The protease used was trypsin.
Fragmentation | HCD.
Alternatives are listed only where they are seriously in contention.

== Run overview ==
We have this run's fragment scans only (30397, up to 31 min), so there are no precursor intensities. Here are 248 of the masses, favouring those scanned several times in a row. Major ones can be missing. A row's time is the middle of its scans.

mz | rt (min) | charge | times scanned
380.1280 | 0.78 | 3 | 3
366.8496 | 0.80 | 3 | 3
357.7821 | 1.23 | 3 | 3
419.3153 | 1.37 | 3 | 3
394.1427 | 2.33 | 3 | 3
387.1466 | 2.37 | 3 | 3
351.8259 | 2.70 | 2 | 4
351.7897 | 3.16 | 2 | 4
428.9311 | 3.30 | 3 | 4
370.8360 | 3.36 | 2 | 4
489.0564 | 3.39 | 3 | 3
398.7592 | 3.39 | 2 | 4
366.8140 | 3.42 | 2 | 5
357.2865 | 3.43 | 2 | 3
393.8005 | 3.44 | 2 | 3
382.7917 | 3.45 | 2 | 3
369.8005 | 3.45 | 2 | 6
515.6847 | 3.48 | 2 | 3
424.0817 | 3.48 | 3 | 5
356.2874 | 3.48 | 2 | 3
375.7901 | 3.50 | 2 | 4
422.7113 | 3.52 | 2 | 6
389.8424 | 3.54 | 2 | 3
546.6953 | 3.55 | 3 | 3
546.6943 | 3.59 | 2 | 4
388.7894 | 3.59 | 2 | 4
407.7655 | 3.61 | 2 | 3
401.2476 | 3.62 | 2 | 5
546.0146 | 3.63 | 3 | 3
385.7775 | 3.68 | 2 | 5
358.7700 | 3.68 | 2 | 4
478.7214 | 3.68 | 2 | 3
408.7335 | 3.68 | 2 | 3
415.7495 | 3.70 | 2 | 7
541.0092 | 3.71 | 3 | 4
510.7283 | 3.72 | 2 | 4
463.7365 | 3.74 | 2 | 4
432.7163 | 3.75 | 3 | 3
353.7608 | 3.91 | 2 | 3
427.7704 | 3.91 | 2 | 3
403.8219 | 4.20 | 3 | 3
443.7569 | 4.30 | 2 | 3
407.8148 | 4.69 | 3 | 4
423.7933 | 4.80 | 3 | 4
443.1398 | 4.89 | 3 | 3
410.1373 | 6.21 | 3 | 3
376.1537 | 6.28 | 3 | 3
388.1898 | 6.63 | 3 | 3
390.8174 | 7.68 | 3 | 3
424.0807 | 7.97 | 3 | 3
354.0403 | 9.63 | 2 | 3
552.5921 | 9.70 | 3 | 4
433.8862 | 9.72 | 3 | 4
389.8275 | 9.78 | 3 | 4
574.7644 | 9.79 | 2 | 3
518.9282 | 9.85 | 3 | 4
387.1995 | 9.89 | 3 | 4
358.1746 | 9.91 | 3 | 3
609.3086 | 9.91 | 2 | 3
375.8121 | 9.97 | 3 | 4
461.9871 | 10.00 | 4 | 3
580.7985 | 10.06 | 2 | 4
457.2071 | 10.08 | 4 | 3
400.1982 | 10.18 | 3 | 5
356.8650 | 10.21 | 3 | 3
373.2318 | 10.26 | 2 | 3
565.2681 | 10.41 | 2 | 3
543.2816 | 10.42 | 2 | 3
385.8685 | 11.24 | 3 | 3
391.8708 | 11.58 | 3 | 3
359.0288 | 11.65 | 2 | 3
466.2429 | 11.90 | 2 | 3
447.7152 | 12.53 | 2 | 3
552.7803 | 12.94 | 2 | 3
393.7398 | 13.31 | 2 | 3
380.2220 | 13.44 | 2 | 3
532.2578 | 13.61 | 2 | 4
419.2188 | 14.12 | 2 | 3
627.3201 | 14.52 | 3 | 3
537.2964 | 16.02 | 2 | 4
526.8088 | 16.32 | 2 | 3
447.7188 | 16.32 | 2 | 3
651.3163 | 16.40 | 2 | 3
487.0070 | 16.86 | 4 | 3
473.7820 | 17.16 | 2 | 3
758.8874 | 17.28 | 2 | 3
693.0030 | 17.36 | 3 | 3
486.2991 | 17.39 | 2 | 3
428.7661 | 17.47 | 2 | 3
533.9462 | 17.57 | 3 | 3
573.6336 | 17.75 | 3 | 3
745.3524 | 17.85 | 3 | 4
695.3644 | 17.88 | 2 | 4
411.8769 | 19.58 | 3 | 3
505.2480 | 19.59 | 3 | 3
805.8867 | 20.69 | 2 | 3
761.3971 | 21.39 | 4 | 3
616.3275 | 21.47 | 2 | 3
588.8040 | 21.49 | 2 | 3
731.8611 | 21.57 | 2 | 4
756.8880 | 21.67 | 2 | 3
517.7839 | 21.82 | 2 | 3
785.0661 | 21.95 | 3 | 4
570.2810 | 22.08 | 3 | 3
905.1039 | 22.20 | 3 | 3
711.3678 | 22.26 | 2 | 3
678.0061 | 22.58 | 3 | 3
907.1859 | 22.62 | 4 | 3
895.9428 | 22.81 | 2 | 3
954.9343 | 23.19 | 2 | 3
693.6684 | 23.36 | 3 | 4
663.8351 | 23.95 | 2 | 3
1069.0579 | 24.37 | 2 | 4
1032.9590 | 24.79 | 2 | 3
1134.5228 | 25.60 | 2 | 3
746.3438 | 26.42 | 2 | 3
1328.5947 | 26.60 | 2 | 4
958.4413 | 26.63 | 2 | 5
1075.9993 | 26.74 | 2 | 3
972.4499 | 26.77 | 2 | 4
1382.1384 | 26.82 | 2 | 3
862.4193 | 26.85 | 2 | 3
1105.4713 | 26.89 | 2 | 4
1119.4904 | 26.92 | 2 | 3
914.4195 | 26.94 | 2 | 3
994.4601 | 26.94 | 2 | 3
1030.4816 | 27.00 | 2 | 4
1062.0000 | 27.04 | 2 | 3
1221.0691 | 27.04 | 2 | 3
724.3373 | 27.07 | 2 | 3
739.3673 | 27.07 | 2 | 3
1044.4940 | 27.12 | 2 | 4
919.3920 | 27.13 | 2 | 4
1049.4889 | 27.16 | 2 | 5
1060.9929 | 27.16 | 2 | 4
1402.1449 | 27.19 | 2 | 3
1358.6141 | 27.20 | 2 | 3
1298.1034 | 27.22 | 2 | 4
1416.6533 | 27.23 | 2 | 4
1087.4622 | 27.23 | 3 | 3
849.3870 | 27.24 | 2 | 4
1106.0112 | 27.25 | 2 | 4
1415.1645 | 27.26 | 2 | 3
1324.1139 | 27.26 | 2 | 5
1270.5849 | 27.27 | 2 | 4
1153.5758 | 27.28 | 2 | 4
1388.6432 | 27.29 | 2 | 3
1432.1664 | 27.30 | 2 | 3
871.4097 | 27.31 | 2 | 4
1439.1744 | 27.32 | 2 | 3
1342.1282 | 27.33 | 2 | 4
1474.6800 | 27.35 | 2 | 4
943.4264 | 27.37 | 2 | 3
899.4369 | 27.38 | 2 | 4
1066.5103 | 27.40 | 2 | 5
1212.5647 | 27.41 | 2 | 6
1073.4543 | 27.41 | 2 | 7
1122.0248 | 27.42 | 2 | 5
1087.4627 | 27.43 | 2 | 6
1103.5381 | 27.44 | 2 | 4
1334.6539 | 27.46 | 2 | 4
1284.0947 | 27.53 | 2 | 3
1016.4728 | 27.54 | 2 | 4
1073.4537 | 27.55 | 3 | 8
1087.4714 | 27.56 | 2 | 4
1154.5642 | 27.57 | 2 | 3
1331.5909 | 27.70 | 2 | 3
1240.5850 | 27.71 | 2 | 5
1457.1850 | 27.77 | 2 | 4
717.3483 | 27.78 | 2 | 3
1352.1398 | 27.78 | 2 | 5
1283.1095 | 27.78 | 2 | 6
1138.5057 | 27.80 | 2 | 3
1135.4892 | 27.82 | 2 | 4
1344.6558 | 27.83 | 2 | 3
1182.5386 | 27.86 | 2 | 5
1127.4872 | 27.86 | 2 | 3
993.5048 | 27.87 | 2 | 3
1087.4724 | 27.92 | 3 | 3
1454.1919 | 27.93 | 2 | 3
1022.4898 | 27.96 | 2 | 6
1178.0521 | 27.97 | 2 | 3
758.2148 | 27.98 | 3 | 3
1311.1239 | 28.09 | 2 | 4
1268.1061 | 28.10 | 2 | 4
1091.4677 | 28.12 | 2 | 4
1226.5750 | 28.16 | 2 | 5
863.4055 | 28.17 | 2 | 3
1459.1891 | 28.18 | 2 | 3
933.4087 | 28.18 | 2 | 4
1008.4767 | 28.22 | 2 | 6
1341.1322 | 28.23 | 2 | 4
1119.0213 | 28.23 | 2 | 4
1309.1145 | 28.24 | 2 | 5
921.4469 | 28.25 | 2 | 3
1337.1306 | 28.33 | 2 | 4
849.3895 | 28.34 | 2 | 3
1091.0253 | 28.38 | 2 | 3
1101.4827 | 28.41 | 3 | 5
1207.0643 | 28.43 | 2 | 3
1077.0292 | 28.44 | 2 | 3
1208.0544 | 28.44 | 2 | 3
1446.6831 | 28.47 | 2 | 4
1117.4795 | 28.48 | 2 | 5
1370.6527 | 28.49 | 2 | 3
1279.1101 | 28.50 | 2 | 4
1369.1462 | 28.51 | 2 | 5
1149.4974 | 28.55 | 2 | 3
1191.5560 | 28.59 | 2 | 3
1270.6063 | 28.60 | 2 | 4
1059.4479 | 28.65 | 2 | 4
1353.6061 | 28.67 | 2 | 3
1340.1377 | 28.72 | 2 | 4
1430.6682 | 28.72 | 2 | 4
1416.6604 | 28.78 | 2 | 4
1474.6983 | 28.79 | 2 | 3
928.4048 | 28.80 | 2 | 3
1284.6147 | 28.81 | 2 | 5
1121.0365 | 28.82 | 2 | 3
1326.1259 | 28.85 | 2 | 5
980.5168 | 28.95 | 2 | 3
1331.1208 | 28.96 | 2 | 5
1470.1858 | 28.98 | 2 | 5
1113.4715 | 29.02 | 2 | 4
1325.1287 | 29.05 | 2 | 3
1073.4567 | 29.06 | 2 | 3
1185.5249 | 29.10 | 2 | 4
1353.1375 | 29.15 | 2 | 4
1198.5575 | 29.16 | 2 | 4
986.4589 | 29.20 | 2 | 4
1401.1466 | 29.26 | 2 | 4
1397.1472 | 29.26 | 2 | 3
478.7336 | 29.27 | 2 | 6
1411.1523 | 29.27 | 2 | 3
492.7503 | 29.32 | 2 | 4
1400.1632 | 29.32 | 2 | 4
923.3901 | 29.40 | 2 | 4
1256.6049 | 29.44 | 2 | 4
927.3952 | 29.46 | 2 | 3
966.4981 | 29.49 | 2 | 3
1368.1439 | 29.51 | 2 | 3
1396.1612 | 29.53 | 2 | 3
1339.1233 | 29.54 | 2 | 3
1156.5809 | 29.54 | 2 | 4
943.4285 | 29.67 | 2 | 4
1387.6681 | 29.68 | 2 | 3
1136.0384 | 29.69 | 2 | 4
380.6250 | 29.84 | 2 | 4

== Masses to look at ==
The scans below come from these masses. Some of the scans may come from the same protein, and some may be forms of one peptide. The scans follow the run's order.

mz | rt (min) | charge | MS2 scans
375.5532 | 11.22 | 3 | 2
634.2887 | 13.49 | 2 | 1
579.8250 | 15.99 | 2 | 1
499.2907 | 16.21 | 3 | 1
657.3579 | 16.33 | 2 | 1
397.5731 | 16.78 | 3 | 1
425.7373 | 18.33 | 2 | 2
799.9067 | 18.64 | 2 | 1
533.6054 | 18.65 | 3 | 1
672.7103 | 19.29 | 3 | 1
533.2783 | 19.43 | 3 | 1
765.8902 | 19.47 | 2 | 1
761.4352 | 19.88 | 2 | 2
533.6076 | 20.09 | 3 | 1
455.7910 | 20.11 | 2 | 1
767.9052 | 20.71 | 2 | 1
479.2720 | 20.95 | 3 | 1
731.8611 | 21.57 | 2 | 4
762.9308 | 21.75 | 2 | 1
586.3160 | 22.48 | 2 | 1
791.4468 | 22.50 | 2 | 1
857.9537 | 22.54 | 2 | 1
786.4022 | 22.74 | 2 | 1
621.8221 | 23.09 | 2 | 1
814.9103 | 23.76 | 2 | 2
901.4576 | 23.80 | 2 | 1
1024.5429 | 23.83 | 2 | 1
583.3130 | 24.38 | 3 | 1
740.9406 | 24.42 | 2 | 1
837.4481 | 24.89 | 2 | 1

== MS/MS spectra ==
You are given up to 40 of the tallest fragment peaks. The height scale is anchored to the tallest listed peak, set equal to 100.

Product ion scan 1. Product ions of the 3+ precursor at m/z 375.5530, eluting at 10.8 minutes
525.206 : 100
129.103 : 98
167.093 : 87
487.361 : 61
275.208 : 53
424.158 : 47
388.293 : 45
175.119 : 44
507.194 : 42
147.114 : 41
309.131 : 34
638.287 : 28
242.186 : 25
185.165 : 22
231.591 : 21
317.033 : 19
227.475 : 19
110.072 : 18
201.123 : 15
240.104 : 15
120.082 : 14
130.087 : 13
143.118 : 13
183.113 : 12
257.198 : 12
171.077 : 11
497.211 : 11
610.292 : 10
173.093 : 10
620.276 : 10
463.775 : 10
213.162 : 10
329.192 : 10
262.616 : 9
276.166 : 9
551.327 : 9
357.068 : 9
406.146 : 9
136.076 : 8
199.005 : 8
Peak assignments: 147.114 [y1+]; 275.208 [y2+]; 388.293 [y3+]; 487.361 [y4+]; 309.131 [b2+]; 424.158 [b3+]; 525.206 [b4+]; 638.287 [b5+]; 129.103 [y1-H2O+]; 130.087 [y1-NH3+]; 257.198 [y2-H2O+]; 406.146 [b3-H2O+]; 507.194 [b4-H2O+]; 620.276 [b5-H2O+]; 167.093 [a1+]; 497.211 [a4+]; 610.292 [a5+]; 185.165 [int IV-CO]; 213.162 [int IV]; 242.186 [int LK]; 110.072 [immonium H]
Matches:
1. (+57.02)-HNDTIVLKK (60%)
2. H(+57.02)NDTIVLKK (10%)
The fragments leave the site open.

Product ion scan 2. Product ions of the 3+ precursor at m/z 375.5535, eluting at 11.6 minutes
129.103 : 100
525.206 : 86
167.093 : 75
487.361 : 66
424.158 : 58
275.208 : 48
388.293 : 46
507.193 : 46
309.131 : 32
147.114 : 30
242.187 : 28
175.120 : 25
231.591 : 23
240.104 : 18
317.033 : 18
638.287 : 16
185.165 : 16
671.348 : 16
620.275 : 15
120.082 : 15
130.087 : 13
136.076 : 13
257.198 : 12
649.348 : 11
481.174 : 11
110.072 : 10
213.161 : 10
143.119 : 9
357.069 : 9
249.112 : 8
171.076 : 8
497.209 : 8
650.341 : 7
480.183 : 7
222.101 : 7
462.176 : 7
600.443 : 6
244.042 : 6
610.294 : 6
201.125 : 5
Peak assignments: 147.114 [y1+]; 275.208 [y2+]; 388.293 [y3+]; 487.361 [y4+]; 600.443 [y5+]; 309.131 [b2+]; 424.158 [b3+]; 525.206 [b4+]; 638.287 [b5+]; 129.103 [y1-H2O+]; 130.087 [y1-NH3+]; 257.198 [y2-H2O+]; 507.193 [b4-H2O+]; 620.275 [b5-H2O+]; 167.093 [a1+]; 497.209 [a4+]; 610.294 [a5+]; 185.165 [int IV-CO]; 213.161 [int IV]; 242.187 [int LK]; 110.072 [immonium H]
Matches:
1. (+57.02)-HNDTIVLKK (65%)
2. H(+57.02)NDTIVLKK (10%)
The fragments leave the site open.

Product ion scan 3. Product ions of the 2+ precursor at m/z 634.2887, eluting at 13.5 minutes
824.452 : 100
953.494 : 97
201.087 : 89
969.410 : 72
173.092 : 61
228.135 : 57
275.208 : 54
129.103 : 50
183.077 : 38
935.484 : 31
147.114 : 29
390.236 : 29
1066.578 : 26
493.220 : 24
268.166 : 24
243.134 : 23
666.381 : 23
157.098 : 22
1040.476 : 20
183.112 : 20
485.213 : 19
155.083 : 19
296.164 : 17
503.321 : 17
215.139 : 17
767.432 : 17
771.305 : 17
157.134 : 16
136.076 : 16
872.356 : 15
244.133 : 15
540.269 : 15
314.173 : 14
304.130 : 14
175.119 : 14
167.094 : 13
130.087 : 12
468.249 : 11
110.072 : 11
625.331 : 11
Peak assignments: 175.119 [y1+]; 493.220 [y4+]; 771.305 [y6+]; 872.356 [y7+]; 969.410 [y8+]; 485.213 [y8++]; 157.098 [b2+]; 228.135 [b3+]; 129.103 [a2+]; 136.076 [immonium Y]
Matches:
1. GVAAPTYDGTC(+57.02)R (99%)
Likely interfering peptide: EAIEGTYIDKK (2+), giving 147.114 [y1+]; 201.087 [b2+]; 275.208 [y2+]; 314.173 [b3+]; 390.236 [y3+]; 503.321 [y4+]; 666.381 [y5+]; 767.432 [y6+]; 824.452 [y7+]; 953.494 [y8+]; 1066.578 [y9+]

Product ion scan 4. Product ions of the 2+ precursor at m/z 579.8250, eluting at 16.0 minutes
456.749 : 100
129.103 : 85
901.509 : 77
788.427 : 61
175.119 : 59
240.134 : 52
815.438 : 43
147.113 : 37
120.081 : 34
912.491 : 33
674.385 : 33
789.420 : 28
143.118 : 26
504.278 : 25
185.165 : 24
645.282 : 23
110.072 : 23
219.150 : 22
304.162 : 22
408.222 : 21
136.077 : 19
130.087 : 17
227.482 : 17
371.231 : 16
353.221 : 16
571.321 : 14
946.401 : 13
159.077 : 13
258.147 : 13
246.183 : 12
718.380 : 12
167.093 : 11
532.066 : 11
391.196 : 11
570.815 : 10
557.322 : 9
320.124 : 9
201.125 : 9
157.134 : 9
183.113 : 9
Peak assignments: 175.119 [y1+]; 304.162 [y2+]; 391.196 [y3+]; 504.278 [y4+]; 674.385 [y6+]; 788.427 [y7+]; 901.509 [y8+]; 258.147 [b2+]; 371.231 [b3+]; 240.134 [b2-H2O+]; 353.221 [b3-H2O+]; 571.321 [precursor-NH3++]
Matches:
1. EKLNGILSER (98%)

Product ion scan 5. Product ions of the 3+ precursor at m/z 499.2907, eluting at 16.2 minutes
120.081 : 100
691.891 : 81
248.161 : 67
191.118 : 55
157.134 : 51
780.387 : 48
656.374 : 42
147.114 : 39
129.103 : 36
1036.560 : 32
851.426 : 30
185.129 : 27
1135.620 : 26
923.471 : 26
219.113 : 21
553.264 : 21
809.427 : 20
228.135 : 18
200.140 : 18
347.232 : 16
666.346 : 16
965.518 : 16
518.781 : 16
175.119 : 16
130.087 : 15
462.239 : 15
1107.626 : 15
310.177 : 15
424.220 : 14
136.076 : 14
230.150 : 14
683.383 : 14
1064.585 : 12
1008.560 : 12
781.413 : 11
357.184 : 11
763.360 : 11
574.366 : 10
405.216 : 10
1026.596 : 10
Peak assignments: 147.114 [y1+]; 248.161 [y2+]; 347.232 [y3+]; 1026.596 [y9+]; 656.374 [y11++]; 691.891 [y12++]; 185.129 [b2+]; 809.427 [b7+]; 405.216 [b7++]; 1036.560 [b9+]; 518.781 [b9++]; 129.103 [y1-H2O+]; 130.087 [y1-NH3+]; 230.150 [y2-H2O+]; 683.383 [y12-NH3++]; 157.134 [a2+]; 1008.560 [a9+]; 200.140 [int NL-CO]; 228.135 [int NL]
Matches:
1. LAERPQNLNLVTK (98%)

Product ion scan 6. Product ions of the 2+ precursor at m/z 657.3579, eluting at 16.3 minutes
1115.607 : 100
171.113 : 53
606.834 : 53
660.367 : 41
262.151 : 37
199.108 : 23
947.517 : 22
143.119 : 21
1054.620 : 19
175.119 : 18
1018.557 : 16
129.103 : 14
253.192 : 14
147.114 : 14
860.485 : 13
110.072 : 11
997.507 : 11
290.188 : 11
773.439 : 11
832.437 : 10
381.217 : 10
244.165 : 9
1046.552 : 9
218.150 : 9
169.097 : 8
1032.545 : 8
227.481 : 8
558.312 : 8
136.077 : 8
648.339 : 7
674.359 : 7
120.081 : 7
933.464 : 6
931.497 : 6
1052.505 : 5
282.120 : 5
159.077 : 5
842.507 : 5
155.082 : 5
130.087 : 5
Peak assignments: 175.119 [y1+]; 262.151 [y2+]; 660.367 [y6+]; 860.485 [y8+]; 947.517 [y9+]; 1018.557 [y10+]; 1115.607 [y11+]; 558.312 [y11++]; 606.834 [y12++]; 199.108 [b2+]; 171.113 [a2+]; 159.077 [int AS]; 169.097 [int PA]
Matches:
1. TPPASSLPTTVSR (99%)

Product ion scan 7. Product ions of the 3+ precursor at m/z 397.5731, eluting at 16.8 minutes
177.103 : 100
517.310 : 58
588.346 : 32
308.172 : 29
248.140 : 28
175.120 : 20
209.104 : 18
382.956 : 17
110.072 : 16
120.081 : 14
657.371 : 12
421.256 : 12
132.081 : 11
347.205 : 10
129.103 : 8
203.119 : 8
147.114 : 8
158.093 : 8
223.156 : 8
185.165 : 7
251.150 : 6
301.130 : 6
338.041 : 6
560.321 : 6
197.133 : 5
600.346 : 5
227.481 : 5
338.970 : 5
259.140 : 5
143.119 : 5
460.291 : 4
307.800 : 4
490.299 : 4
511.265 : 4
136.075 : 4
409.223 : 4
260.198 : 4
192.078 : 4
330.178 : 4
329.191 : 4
Peak assignments: 147.114 [y1+]; 260.198 [y2+]; 560.321 [y4+]; 657.371 [y5+]; 329.191 [y5++]; 209.104 [b2+]; 308.172 [b3+]; 421.256 [b4+]; 129.103 [y1-H2O+]; 511.265 [int LPYH]; 110.072 [immonium H]; 136.075 [immonium Y]
Matches:
1. AHVILPYHIK (99%)

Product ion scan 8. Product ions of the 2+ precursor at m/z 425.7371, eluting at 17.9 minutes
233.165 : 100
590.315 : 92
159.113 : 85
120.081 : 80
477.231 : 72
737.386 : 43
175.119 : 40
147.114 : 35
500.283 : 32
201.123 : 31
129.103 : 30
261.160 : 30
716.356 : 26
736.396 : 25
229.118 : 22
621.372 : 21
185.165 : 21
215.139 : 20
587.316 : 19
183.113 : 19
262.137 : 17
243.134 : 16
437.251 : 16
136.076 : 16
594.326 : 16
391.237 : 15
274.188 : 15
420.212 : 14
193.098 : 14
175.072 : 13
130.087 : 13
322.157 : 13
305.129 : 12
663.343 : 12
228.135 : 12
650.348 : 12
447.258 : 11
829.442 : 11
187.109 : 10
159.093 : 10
Peak assignments: 147.114 [y1+]; 262.137 [y2+]; 420.212 [y4+]; 477.231 [y5+]; 590.315 [y6+]; 737.386 [y7+]; 261.160 [b2+]; 129.103 [y1-H2O+]; 130.087 [y1-NH3+]; 233.165 [a2+]; 228.135 [int IGG]; 120.081 [immonium F]
Matches:
1. LFIGGTDK (99%)

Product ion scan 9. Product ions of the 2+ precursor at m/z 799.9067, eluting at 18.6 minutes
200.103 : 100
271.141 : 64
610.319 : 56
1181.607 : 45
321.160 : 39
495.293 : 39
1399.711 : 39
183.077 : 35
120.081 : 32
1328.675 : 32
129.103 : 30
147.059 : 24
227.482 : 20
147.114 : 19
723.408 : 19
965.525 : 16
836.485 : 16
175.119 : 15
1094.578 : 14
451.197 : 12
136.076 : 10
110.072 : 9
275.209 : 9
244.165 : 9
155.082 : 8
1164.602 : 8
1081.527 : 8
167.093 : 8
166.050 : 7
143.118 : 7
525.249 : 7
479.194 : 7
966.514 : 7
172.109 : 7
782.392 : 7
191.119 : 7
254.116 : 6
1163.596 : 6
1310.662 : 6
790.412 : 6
Peak assignments: 147.114 [y1+]; 275.209 [y2+]; 495.293 [y4+]; 610.319 [y5+]; 723.408 [y6+]; 836.485 [y7+]; 965.525 [y8+]; 1094.578 [y9+]; 1181.607 [y10+]; 1328.675 [y11+]; 1399.711 [y12+]; 200.103 [b2+]; 271.141 [b3+]; 129.103 [y1-H2O+]; 1163.596 [y10-H2O+]; 1310.662 [y11-H2O+]; 183.077 [b2-NH3+]; 254.116 [b3-NH3+]; 172.109 [a2+]; 120.081 [immonium F]; 136.076 [immonium Y]; 1164.602 [y10-H2O+ iso1]
Matches:
1. AQAFSEELLN(+0.98)GYKK (99%)

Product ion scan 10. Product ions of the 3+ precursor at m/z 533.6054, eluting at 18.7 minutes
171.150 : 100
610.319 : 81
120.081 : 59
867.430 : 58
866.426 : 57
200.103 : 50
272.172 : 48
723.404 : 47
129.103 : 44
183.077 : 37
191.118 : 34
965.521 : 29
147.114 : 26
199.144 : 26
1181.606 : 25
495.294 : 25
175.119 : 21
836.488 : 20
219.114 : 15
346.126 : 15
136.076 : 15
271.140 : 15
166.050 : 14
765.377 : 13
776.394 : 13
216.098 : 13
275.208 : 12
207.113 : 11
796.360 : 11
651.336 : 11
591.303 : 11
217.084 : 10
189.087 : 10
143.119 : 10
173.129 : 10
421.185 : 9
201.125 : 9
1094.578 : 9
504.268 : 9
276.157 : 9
Same neutral mass as scan 9, at another charge and at about the same time. Shared peaks include scan 9's y2+, y4+, y5+, y6+, y7+, y8+, y9+ and y10+.
Peak assignments: 147.114 [y1+]; 275.208 [y2+]; 495.294 [y4+]; 610.319 [y5+]; 723.404 [y6+]; 836.488 [y7+]; 965.521 [y8+]; 1094.578 [y9+]; 1181.606 [y10+]; 591.303 [y10++]; 200.103 [b2+]; 271.140 [b3+]; 129.103 [y1-H2O+]; 183.077 [b2-NH3+]; 189.087 [int SE-CO]; 191.118 [int AF-CO]; 217.084 [int SE]; 219.114 [int AF]; 346.126 [int SEE]; 120.081 [immonium F]; 136.076 [immonium Y]
Matches:
1. AQAFSEELLN(+0.98)GYKK (99%)

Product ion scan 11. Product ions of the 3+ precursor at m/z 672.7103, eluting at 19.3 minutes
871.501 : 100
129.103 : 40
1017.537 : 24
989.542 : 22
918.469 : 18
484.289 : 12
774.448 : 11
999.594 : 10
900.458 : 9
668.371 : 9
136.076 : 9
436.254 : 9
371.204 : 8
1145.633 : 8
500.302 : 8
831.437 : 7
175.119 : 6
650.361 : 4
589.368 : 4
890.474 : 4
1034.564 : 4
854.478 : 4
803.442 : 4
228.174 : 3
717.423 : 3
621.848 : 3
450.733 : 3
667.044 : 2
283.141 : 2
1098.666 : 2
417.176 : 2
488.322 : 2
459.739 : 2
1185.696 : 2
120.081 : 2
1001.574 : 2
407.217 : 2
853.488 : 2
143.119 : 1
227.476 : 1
Peak assignments: 175.119 [y1+]; 488.322 [y4+]; 589.368 [y5+]; 717.423 [y6+]; 774.448 [y7+]; 871.501 [y8+]; 436.254 [y8++]; 999.594 [y9+]; 500.302 [y9++]; 1098.666 [y10+]; 1185.696 [y11+]; 371.204 [b3+]; 484.289 [b4+]; 831.437 [b7+]; 918.469 [b8+]; 459.739 [b8++]; 1017.537 [b9+]; 1145.633 [b10+]; 621.848 [b11++]; 650.361 [b12++]; 853.488 [y8-H2O+]; 854.478 [y8-NH3+]; 407.217 [b7-H2O++]; 900.458 [b8-H2O+]; 450.733 [b8-H2O++]; 803.442 [a7+]; 890.474 [a8+]; 989.542 [a9+]; 667.044 [precursor-NH3+++]; 283.141 [int PGQ]; 120.081 [immonium F]
Matches:
1. RVDIP(+15.99)SFSVKPGQTISLR (55%)

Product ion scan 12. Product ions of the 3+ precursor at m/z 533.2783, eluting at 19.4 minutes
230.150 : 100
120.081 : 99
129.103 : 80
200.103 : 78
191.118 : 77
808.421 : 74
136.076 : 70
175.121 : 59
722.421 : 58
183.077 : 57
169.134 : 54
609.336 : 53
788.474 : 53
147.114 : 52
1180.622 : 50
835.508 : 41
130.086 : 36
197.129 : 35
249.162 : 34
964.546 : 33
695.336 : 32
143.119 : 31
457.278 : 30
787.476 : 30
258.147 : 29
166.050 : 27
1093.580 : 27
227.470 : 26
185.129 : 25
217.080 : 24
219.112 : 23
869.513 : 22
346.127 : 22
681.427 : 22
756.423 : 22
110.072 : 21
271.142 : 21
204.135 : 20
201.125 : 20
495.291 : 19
Compared with scan 10, this peptide measures about 0.98 Da lighter. Shared peaks include scan 10's b2+, b3+, y1+ and y4+. Moved by the same mass: scan 10's y5+ to 609.336, y6+ to 722.421, y7+ to 835.508, y8+ to 964.546, y9+ to 1093.580.
Peak assignments: 147.114 [y1+]; 495.291 [y4+]; 609.336 [y5+]; 722.421 [y6+]; 835.508 [y7+]; 964.546 [y8+]; 1093.580 [y9+]; 1180.622 [y10+]; 200.103 [b2+]; 271.142 [b3+]; 129.103 [y1-H2O+]; 130.086 [y1-NH3+]; 183.077 [b2-NH3+]; 191.118 [int AF-CO]; 217.080 [int SE]; 219.112 [int AF]; 346.127 [int SEE]; 120.081 [immonium F]; 136.076 [immonium Y]
Matches:
1. AQAFSEELLNGYKK (99%)

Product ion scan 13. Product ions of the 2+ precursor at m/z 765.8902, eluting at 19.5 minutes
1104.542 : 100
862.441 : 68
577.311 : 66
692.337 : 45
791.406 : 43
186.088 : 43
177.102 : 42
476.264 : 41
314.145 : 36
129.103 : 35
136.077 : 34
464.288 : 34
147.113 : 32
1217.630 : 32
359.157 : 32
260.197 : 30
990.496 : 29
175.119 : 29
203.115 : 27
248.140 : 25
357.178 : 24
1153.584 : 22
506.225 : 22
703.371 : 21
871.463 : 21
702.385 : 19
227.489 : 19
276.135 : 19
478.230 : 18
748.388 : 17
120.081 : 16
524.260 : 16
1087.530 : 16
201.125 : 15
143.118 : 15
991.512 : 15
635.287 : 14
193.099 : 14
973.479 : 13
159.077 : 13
Peak assignments: 175.119 [y1+]; 476.264 [y4+]; 577.311 [y5+]; 692.337 [y6+]; 791.406 [y7+]; 862.441 [y8+]; 990.496 [y9+]; 1104.542 [y10+]; 1217.630 [y11+]; 186.088 [b3+]; 314.145 [b4+]; 973.479 [y9-NH3+]; 120.081 [immonium F]
Matches:
1. GAGQINQAVDTPFGR (99%)

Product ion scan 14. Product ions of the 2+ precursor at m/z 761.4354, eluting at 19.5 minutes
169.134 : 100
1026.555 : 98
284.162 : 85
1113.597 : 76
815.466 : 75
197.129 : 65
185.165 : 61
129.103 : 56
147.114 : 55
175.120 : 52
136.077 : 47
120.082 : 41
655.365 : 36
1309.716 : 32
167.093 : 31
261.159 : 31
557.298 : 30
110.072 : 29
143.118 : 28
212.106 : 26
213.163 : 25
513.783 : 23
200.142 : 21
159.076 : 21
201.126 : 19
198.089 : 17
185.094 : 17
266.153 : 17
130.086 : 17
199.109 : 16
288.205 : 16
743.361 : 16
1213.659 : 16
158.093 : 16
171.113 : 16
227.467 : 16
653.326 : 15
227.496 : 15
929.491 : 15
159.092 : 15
Peak assignments: 147.114 [y1+]; 261.159 [y2+]; 815.466 [y8+]; 929.491 [y9+]; 1026.555 [y10+]; 513.783 [y10++]; 1113.597 [y11+]; 557.298 [y11++]; 1309.716 [y13+]; 655.365 [y13++]; 213.163 [b2+]; 129.103 [y1-H2O+]; 130.086 [y1-NH3+]; 185.165 [a2+]; 169.134 [int PV-CO]; 171.113 [int PT-CO]; 185.094 [int SP]; 197.129 [int PV]; 199.109 [int PT]; 212.106 [int PN]; 266.153 [int PVS-H2O]; 284.162 [int PVS]
Matches:
1. VLPVSPNPTTAAINK (99%)

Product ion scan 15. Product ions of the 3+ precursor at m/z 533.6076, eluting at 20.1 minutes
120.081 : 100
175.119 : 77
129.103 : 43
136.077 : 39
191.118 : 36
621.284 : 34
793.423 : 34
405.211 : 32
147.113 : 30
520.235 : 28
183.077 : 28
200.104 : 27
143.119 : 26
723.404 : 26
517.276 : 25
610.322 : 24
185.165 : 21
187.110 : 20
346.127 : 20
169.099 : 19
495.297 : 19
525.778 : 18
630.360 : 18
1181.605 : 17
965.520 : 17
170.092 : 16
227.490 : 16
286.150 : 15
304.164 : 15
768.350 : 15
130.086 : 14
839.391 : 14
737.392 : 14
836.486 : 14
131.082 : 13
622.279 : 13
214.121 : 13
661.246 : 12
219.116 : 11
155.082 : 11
The same neutral mass as scan 9, at another charge. The peaks in common include that scan's b2+, y1+, y4+, y5+, y6+, y7+, y8+ and y10+.
Peak assignments: 147.113 [y1+]; 495.297 [y4+]; 610.322 [y5+]; 723.404 [y6+]; 836.486 [y7+]; 965.520 [y8+]; 1181.605 [y10+]; 200.104 [b2+]; 129.103 [y1-H2O+]; 130.086 [y1-NH3+]; 183.077 [b2-NH3+]; 346.127 [int SEE]; 120.081 [immonium F]; 136.077 [immonium Y]
Matches:
1. AQAFSEELLN(+0.98)GYKK (99%)

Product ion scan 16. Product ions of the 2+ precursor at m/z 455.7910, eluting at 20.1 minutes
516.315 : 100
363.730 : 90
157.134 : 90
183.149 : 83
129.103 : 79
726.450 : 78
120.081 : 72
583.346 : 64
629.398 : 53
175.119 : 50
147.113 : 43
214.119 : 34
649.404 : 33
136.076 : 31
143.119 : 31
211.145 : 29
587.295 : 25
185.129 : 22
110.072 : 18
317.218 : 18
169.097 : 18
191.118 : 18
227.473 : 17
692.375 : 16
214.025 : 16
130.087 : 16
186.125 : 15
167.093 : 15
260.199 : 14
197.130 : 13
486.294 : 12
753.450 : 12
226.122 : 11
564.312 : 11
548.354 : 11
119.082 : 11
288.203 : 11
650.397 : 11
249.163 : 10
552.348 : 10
Peak assignments: 147.113 [y1+]; 260.199 [y2+]; 317.218 [y3+]; 516.315 [y5+]; 629.398 [y6+]; 726.450 [y7+]; 363.730 [y7++]; 185.129 [b2+]; 129.103 [y1-H2O+]; 130.087 [y1-NH3+]; 157.134 [a2+]; 183.149 [int LP-CO]; 211.145 [int LP]
Matches:
1. ALPIAQGLK (99%)

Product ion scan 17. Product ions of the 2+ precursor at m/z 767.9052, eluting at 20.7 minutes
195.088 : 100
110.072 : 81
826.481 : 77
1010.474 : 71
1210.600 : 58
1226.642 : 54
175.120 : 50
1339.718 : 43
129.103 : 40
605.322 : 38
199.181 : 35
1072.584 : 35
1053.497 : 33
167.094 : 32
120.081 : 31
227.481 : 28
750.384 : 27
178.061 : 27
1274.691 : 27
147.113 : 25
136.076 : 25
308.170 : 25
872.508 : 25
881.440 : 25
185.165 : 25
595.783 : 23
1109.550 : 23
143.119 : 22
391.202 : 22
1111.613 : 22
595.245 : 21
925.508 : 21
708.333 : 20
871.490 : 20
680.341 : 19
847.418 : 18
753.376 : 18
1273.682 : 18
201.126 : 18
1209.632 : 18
Peak assignments: 147.113 [y1+]; 925.508 [y8+]; 1072.584 [y9+]; 1209.632 [y10+]; 605.322 [y10++]; 1053.497 [b9+]; 595.783 [b10++]; 129.103 [y1-H2O+]; 110.072 [immonium H]; 120.081 [immonium F]
Matches:
1. DPLHFTDLNHVVK (99%)

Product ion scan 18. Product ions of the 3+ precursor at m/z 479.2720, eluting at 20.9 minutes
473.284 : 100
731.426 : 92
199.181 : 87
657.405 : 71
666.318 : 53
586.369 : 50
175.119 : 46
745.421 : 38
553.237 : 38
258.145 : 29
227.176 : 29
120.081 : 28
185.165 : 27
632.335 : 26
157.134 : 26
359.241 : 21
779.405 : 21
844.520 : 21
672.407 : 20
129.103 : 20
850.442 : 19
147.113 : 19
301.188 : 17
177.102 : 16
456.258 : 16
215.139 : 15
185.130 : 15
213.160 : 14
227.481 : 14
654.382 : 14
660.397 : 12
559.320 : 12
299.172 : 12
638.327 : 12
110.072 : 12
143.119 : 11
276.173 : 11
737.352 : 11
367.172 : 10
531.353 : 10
Peak assignments: 175.119 [y1+]; 359.241 [y3+]; 473.284 [y4+]; 586.369 [y5+]; 657.405 [y6+]; 367.172 [b3+]; 553.237 [b5+]; 666.318 [b6+]; 779.405 [b7+]; 850.442 [b8+]; 456.258 [y4-NH3+]; 638.327 [a6+]; 157.134 [int LA-CO]; 185.130 [int LA]; 199.181 [int LL-CO]; 227.176 [int LL]; 299.172 [int AIN]; 110.072 [immonium H]
Matches:
1. TQHADLLAINAIR (99%)

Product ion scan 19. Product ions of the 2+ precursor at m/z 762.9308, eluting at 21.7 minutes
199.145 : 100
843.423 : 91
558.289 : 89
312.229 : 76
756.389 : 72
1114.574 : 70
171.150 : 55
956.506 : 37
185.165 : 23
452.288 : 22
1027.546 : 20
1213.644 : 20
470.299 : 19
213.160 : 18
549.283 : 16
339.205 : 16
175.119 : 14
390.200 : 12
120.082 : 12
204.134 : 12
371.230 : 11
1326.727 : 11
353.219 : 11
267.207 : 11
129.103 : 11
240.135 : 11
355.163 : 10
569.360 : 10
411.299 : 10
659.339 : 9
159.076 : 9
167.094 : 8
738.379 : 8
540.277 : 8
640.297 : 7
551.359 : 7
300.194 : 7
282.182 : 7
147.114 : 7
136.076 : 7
Peak assignments: 147.114 [y1+]; 204.134 [y2+]; 390.200 [y4+]; 558.289 [y6+]; 659.339 [y7+]; 756.389 [y8+]; 843.423 [y9+]; 956.506 [y10+]; 1027.546 [y11+]; 1114.574 [y12+]; 1213.644 [y13+]; 1326.727 [y14+]; 199.145 [b2+]; 312.229 [b3+]; 411.299 [b4+]; 129.103 [y1-H2O+]; 540.277 [y6-H2O+]; 738.379 [y8-H2O+]; 549.283 [y12-NH3++]; 551.359 [b6-H2O+]; 171.150 [a2+]; 159.076 [int SA]; 185.165 [int VL-CO]; 213.160 [int VL]; 282.182 [int LVS-H2O]; 300.194 [int LVS]; 355.163 [int PAGE]; 371.230 [int LVSA]
Matches:
1. VVLVSAISPTPAGEGK (99%)

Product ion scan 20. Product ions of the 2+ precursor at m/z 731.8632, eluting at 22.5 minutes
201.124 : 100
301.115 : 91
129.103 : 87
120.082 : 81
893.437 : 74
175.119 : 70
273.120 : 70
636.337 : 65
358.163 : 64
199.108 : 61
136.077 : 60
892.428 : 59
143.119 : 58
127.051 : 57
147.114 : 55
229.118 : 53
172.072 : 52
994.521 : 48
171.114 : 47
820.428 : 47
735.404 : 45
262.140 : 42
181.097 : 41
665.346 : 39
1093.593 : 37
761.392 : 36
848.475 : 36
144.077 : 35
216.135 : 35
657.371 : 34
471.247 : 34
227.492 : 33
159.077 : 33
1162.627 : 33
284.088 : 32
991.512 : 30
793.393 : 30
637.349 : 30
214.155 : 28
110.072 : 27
Peak assignments: 147.114 [y1+]; 262.140 [y2+]; 636.337 [y5+]; 735.404 [y6+]; 1162.627 [y10+]; 301.115 [b2+]; 129.103 [y1-H2O+]; 284.088 [b2-NH3+]; 273.120 [a2+]; 120.082 [immonium F]
Matches:
1. NE(+57.02)ADQLVFQVDK (40%)
2. (+57.02)-NEADQLVFQVDK (40%)
The fragments leave the site open.

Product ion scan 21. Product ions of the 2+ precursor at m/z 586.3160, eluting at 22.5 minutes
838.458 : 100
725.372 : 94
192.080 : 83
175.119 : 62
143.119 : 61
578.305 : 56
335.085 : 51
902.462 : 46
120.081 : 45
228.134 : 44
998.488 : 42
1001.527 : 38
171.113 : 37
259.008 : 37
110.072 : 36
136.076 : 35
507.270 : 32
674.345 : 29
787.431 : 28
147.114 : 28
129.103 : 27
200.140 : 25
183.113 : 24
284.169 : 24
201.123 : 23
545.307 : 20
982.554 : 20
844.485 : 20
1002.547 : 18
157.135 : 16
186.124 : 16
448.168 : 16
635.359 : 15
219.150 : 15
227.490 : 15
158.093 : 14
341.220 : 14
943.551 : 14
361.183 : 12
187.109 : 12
Peak assignments: 175.119 [y1+]; 361.183 [y3+]; 545.307 [y5+]; 674.345 [y6+]; 787.431 [y7+]; 902.462 [y8+]; 1001.527 [y9+]; 171.113 [b2+]; 158.093 [y1-NH3+]; 143.119 [a2+]
Matches:
1. AVVDLEALGER (99%)

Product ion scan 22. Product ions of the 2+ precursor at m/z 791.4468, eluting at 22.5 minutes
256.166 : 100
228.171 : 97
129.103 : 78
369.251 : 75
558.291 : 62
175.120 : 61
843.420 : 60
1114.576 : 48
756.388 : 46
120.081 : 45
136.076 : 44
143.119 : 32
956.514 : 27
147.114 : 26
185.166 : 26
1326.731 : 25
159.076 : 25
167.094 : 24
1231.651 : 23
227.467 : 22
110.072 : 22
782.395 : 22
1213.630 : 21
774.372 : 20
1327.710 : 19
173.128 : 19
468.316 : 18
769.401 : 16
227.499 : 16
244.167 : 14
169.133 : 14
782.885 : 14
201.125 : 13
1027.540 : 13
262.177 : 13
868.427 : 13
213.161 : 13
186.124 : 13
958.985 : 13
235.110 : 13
Against scan 19, the neutral mass is about 57.03 Da heavier. The peaks in common include scan 19's y6+, y8+, y9+, y10+, y11+, y12+, y13+ and y14+. Moved by the same mass: scan 19's b3+ to 369.251.
Peak assignments: 147.114 [y1+]; 558.291 [y6+]; 756.388 [y8+]; 843.420 [y9+]; 956.514 [y10+]; 1027.540 [y11+]; 1114.576 [y12+]; 1213.630 [y13+]; 1326.731 [y14+]; 256.166 [b2+]; 369.251 [b3+]; 468.316 [b4+]; 186.124 [y2-H2O+]; 129.103 [a1+]; 228.171 [a2+]; 159.076 [int SA]; 173.128 [int IS-CO]; 185.166 [int VL-CO]; 201.125 [int IS]; 213.161 [int VL]
Matches:
1. (+57.02)-VVLVSAISPTPAGEGK (65%)

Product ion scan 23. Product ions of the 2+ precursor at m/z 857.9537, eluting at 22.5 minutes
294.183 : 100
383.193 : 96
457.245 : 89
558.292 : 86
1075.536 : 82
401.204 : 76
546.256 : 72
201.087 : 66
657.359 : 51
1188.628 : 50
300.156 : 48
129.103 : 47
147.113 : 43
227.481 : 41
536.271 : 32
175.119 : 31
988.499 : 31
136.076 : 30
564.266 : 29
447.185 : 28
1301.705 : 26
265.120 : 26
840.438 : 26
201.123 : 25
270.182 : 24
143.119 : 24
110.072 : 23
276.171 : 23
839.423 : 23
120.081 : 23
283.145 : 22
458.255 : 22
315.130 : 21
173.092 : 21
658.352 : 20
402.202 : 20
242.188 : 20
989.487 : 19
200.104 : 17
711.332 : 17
Peak assignments: 175.119 [y1+]; 276.171 [y2+]; 988.499 [y9+]; 1075.536 [y10+]; 1188.628 [y11+]; 1301.705 [y12+]; 200.104 [b2+]; 315.130 [b3+]; 457.245 [y8-H2O++]; 270.182 [int GVI]
Matches:
1. QADVLLSGGVIEQETR (99%)

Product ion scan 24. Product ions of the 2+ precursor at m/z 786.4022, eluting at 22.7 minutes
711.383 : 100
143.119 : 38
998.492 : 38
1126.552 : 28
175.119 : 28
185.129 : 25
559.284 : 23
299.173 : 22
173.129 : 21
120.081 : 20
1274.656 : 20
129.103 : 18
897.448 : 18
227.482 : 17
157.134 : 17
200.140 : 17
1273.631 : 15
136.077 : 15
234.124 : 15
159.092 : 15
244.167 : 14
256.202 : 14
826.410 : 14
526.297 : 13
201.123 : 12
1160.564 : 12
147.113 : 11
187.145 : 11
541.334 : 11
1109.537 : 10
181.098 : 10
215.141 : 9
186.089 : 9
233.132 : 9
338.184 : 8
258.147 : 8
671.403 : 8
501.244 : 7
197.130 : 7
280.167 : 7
Peak assignments: 175.119 [y1+]; 338.184 [y2+]; 501.244 [y3+]; 711.383 [y5+]; 826.410 [y6+]; 897.448 [y7+]; 998.492 [y8+]; 1126.552 [y9+]; 1273.631 [y10+]; 185.129 [b2+]; 299.173 [b3+]; 1109.537 [y9-NH3+]; 157.134 [a2+]; 186.089 [int AN]; 120.081 [immonium F]; 136.077 [immonium Y]
Matches:
1. IANFQTADPLYYR (90%)

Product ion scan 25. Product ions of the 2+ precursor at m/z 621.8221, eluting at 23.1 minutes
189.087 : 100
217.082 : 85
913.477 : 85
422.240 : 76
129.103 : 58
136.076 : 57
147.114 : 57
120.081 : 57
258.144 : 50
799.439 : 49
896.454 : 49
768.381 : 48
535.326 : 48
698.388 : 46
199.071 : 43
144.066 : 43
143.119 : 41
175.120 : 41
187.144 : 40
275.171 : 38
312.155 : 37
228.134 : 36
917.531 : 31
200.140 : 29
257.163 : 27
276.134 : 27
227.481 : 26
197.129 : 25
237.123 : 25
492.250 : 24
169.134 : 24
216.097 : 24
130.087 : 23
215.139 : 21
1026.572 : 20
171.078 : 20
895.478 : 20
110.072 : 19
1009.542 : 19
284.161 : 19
Peak assignments: 147.114 [y1+]; 275.171 [y2+]; 422.240 [y3+]; 535.326 [y4+]; 698.388 [y5+]; 799.439 [y6+]; 913.477 [y7+]; 1026.572 [y8+]; 217.082 [b2+]; 129.103 [y1-H2O+]; 130.087 [y1-NH3+]; 257.163 [y2-H2O+]; 258.144 [y2-NH3+]; 895.478 [y7-H2O+]; 896.454 [y7-NH3+]; 1009.542 [y8-NH3+]; 199.071 [b2-H2O+]; 312.155 [b3-H2O+]; 189.087 [a2+]; 187.144 [int TL-CO]; 197.129 [int TL-H2O]; 200.140 [int LN-CO]; 215.139 [int TL]; 216.097 [int NT]; 228.134 [int LN]; 276.134 [int FQ]; 120.081 [immonium F]; 136.076 [immonium Y]
Matches:
1. DTLNTYLFQK (99%)

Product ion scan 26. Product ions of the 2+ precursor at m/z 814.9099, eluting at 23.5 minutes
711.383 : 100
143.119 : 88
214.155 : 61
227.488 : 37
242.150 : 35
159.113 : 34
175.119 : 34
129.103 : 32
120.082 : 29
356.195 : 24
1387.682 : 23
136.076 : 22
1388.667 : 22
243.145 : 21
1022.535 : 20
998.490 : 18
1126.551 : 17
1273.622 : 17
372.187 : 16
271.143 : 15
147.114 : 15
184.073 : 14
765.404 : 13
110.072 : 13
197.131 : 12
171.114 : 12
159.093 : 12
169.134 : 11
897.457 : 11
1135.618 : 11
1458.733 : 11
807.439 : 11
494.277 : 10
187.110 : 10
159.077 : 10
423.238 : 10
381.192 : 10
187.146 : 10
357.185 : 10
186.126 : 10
Compared with scan 24, this peptide measures about 57.02 Da heavier. Recurring here: that scan's y1+, y5+, y7+, y8+, y9+ and y10+. Moved by the same mass: that scan's b2+ to 242.150, b3+ to 356.195.
Peak assignments: 175.119 [y1+]; 711.383 [y5+]; 897.457 [y7+]; 998.490 [y8+]; 1126.551 [y9+]; 1273.622 [y10+]; 1387.682 [y11+]; 171.114 [b1+]; 242.150 [b2+]; 356.195 [b3+]; 143.119 [a1+]; 214.155 [a2+]; 120.082 [immonium F]; 136.076 [immonium Y]
Matches:
1. (+57.02)-IANFQTADPLYYR (85%)

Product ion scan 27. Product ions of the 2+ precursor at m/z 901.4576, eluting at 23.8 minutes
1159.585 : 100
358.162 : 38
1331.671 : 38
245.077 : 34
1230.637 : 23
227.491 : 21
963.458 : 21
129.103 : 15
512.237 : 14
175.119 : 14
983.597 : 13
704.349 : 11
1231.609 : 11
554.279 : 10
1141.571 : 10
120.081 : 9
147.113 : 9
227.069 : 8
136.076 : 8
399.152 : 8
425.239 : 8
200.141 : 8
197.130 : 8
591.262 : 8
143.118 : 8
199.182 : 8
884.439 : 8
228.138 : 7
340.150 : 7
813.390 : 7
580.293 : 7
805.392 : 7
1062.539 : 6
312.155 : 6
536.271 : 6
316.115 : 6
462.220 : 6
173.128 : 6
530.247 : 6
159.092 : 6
Peak assignments: 147.113 [y1+]; 462.220 [y4+]; 591.262 [y5+]; 704.349 [y6+]; 805.392 [y7+]; 963.458 [y9+]; 1062.539 [y10+]; 1159.585 [y11+]; 580.293 [y11++]; 1230.637 [y12+]; 1331.671 [y13+]; 245.077 [b2+]; 358.162 [b3+]; 129.103 [y1-H2O+]; 1141.571 [y11-H2O+]; 227.069 [b2-H2O+]; 340.150 [b3-H2O+]; 554.279 [b5-H2O+]; 197.130 [int PV]; 316.115 [int EDA]
Matches:
1. EDLITAPVGTTLEDAEK (99%)

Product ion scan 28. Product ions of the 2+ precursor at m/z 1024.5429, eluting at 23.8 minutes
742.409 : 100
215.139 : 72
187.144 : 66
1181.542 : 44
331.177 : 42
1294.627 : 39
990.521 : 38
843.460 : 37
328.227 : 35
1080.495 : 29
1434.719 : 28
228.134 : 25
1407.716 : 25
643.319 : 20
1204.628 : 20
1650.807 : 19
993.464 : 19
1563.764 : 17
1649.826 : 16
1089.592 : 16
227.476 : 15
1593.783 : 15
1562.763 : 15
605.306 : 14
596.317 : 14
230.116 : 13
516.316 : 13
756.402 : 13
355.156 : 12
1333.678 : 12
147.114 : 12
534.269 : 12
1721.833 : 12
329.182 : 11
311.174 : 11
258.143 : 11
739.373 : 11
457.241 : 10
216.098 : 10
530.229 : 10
Peak assignments: 147.114 [y1+]; 516.316 [y4+]; 742.409 [y6+]; 843.460 [y7+]; 990.521 [y8+]; 1089.592 [y9+]; 1204.628 [y10+]; 1333.678 [y11+]; 1434.719 [y12+]; 1562.763 [y14+]; 1649.826 [y15+]; 215.139 [b2+]; 328.227 [b3+]; 258.143 [y2-NH3+]; 187.144 [a2+]; 216.098 [int ASG]; 230.116 [int GAT]; 329.182 [int LASG]; 1563.764 [y14+ iso1]
Matches:
1. TILASGATEDVFTPEQLQK (90%)

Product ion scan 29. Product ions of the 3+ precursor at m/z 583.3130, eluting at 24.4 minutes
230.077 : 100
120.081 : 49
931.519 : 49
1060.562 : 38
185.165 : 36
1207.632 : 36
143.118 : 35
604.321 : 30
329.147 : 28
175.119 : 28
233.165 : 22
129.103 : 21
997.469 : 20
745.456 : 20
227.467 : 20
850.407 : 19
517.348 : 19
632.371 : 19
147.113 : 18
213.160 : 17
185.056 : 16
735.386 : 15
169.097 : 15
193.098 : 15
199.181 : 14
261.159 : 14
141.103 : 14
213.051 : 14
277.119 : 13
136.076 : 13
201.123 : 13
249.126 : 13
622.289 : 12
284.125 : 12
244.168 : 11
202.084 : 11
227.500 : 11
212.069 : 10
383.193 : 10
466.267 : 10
Peak assignments: 175.119 [y1+]; 517.348 [y4+]; 632.371 [y5+]; 745.456 [y6+]; 931.519 [y8+]; 466.267 [y8++]; 1060.562 [y9+]; 1207.632 [y10+]; 604.321 [y10++]; 230.077 [b2+]; 329.147 [b3+]; 212.069 [b2-H2O+]; 213.051 [b2-NH3+]; 202.084 [a2+]; 185.165 [int VI-CO]; 213.160 [int VI]; 233.165 [int IF-CO]; 249.126 [int FE-CO]; 261.159 [int IF]; 277.119 [int FE]; 120.081 [immonium F]
Matches:
1. DNVVIFEGELDTLKR (99%)

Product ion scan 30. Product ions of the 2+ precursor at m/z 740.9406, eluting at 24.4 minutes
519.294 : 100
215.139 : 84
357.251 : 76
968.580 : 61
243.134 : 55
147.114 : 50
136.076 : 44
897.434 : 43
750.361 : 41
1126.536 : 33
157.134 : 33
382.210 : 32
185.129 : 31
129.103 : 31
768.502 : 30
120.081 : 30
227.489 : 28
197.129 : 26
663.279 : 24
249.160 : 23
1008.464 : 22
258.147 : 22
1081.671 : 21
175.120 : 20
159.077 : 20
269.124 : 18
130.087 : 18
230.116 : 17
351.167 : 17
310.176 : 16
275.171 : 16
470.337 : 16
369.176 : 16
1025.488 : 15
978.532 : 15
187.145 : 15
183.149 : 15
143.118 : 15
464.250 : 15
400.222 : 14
Peak assignments: 147.114 [y1+]; 357.251 [y3+]; 470.337 [y4+]; 768.502 [y8+]; 968.580 [y10+]; 1081.671 [y11+]; 185.129 [b2+]; 400.222 [b5+]; 129.103 [y1-H2O+]; 130.087 [y1-NH3+]; 382.210 [b5-H2O+]; 157.134 [a2+]
Matches:
1. LAGGTIAEGAVALPLK (90%)

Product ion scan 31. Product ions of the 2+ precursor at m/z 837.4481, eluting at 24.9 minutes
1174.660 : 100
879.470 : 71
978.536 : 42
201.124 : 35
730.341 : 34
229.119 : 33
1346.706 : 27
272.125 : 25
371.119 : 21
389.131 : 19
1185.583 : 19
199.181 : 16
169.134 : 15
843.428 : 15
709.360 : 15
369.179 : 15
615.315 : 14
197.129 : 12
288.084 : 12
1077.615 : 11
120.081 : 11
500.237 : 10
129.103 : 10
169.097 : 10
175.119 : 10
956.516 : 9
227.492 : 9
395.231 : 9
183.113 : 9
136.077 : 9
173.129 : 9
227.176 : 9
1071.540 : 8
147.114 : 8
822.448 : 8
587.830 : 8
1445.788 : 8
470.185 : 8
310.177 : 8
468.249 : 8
Peak assignments: 175.119 [y1+]; 709.360 [y6+]; 822.448 [y7+]; 879.470 [y8+]; 978.536 [y9+]; 1077.615 [y10+]; 1174.660 [y11+]; 587.830 [y11++]; 1346.706 [y12+]; 1445.788 [y13+]; 229.119 [b2+]; 500.237 [b4+]; 310.177 [b3-H2O+]; 201.124 [a2+]; 169.134 [int PV-CO]; 197.129 [int PV]; 272.125 [int VD(+57.02)]; 369.179 [int VD(+57.02)P]; 468.249 [int VVD(+57.02)P]; 120.081 [immonium F]
Matches:
1. EVVD(+57.02)PVVGLTSFQAR (90%)

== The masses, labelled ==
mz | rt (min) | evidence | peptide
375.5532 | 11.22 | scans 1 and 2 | (+57.02)-HNDTIVLKK (uncertain)
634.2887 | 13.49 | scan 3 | GVAAPTYDGTC(+57.02)R
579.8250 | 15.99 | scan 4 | EKLNGILSER
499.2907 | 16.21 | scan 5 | LAERPQNLNLVTK
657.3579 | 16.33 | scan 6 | TPPASSLPTTVSR
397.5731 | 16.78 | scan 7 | AHVILPYHIK
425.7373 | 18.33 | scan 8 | LFIGGTDK
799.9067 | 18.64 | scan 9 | AQAFSEELLN(+0.98)GYKK
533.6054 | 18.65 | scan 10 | AQAFSEELLN(+0.98)GYKK
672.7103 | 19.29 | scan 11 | RVDIP(+15.99)SFSVKPGQTISLR (uncertain)
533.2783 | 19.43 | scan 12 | AQAFSEELLNGYKK
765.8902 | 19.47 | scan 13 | GAGQINQAVDTPFGR
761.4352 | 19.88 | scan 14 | VLPVSPNPTTAAINK
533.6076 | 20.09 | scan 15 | AQAFSEELLN(+0.98)GYKK
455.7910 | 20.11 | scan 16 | ALPIAQGLK
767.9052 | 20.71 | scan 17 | DPLHFTDLNHVVK
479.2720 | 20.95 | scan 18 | TQHADLLAINAIR
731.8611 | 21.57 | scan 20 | NE(+57.02)ADQLVFQVDK (site uncertain)
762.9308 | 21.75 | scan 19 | VVLVSAISPTPAGEGK
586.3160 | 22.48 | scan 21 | AVVDLEALGER
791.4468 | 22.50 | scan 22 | (+57.02)-VVLVSAISPTPAGEGK (uncertain)
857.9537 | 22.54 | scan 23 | QADVLLSGGVIEQETR
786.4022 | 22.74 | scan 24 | IANFQTADPLYYR
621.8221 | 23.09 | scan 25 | DTLNTYLFQK
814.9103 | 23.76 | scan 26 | (+57.02)-IANFQTADPLYYR
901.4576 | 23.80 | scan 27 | EDLITAPVGTTLEDAEK
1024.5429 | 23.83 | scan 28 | TILASGATEDVFTPEQLQK
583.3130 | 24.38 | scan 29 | DNVVIFEGELDTLKR
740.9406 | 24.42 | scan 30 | LAGGTIAEGAVALPLK
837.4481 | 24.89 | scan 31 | EVVD(+57.02)PVVGLTSFQAR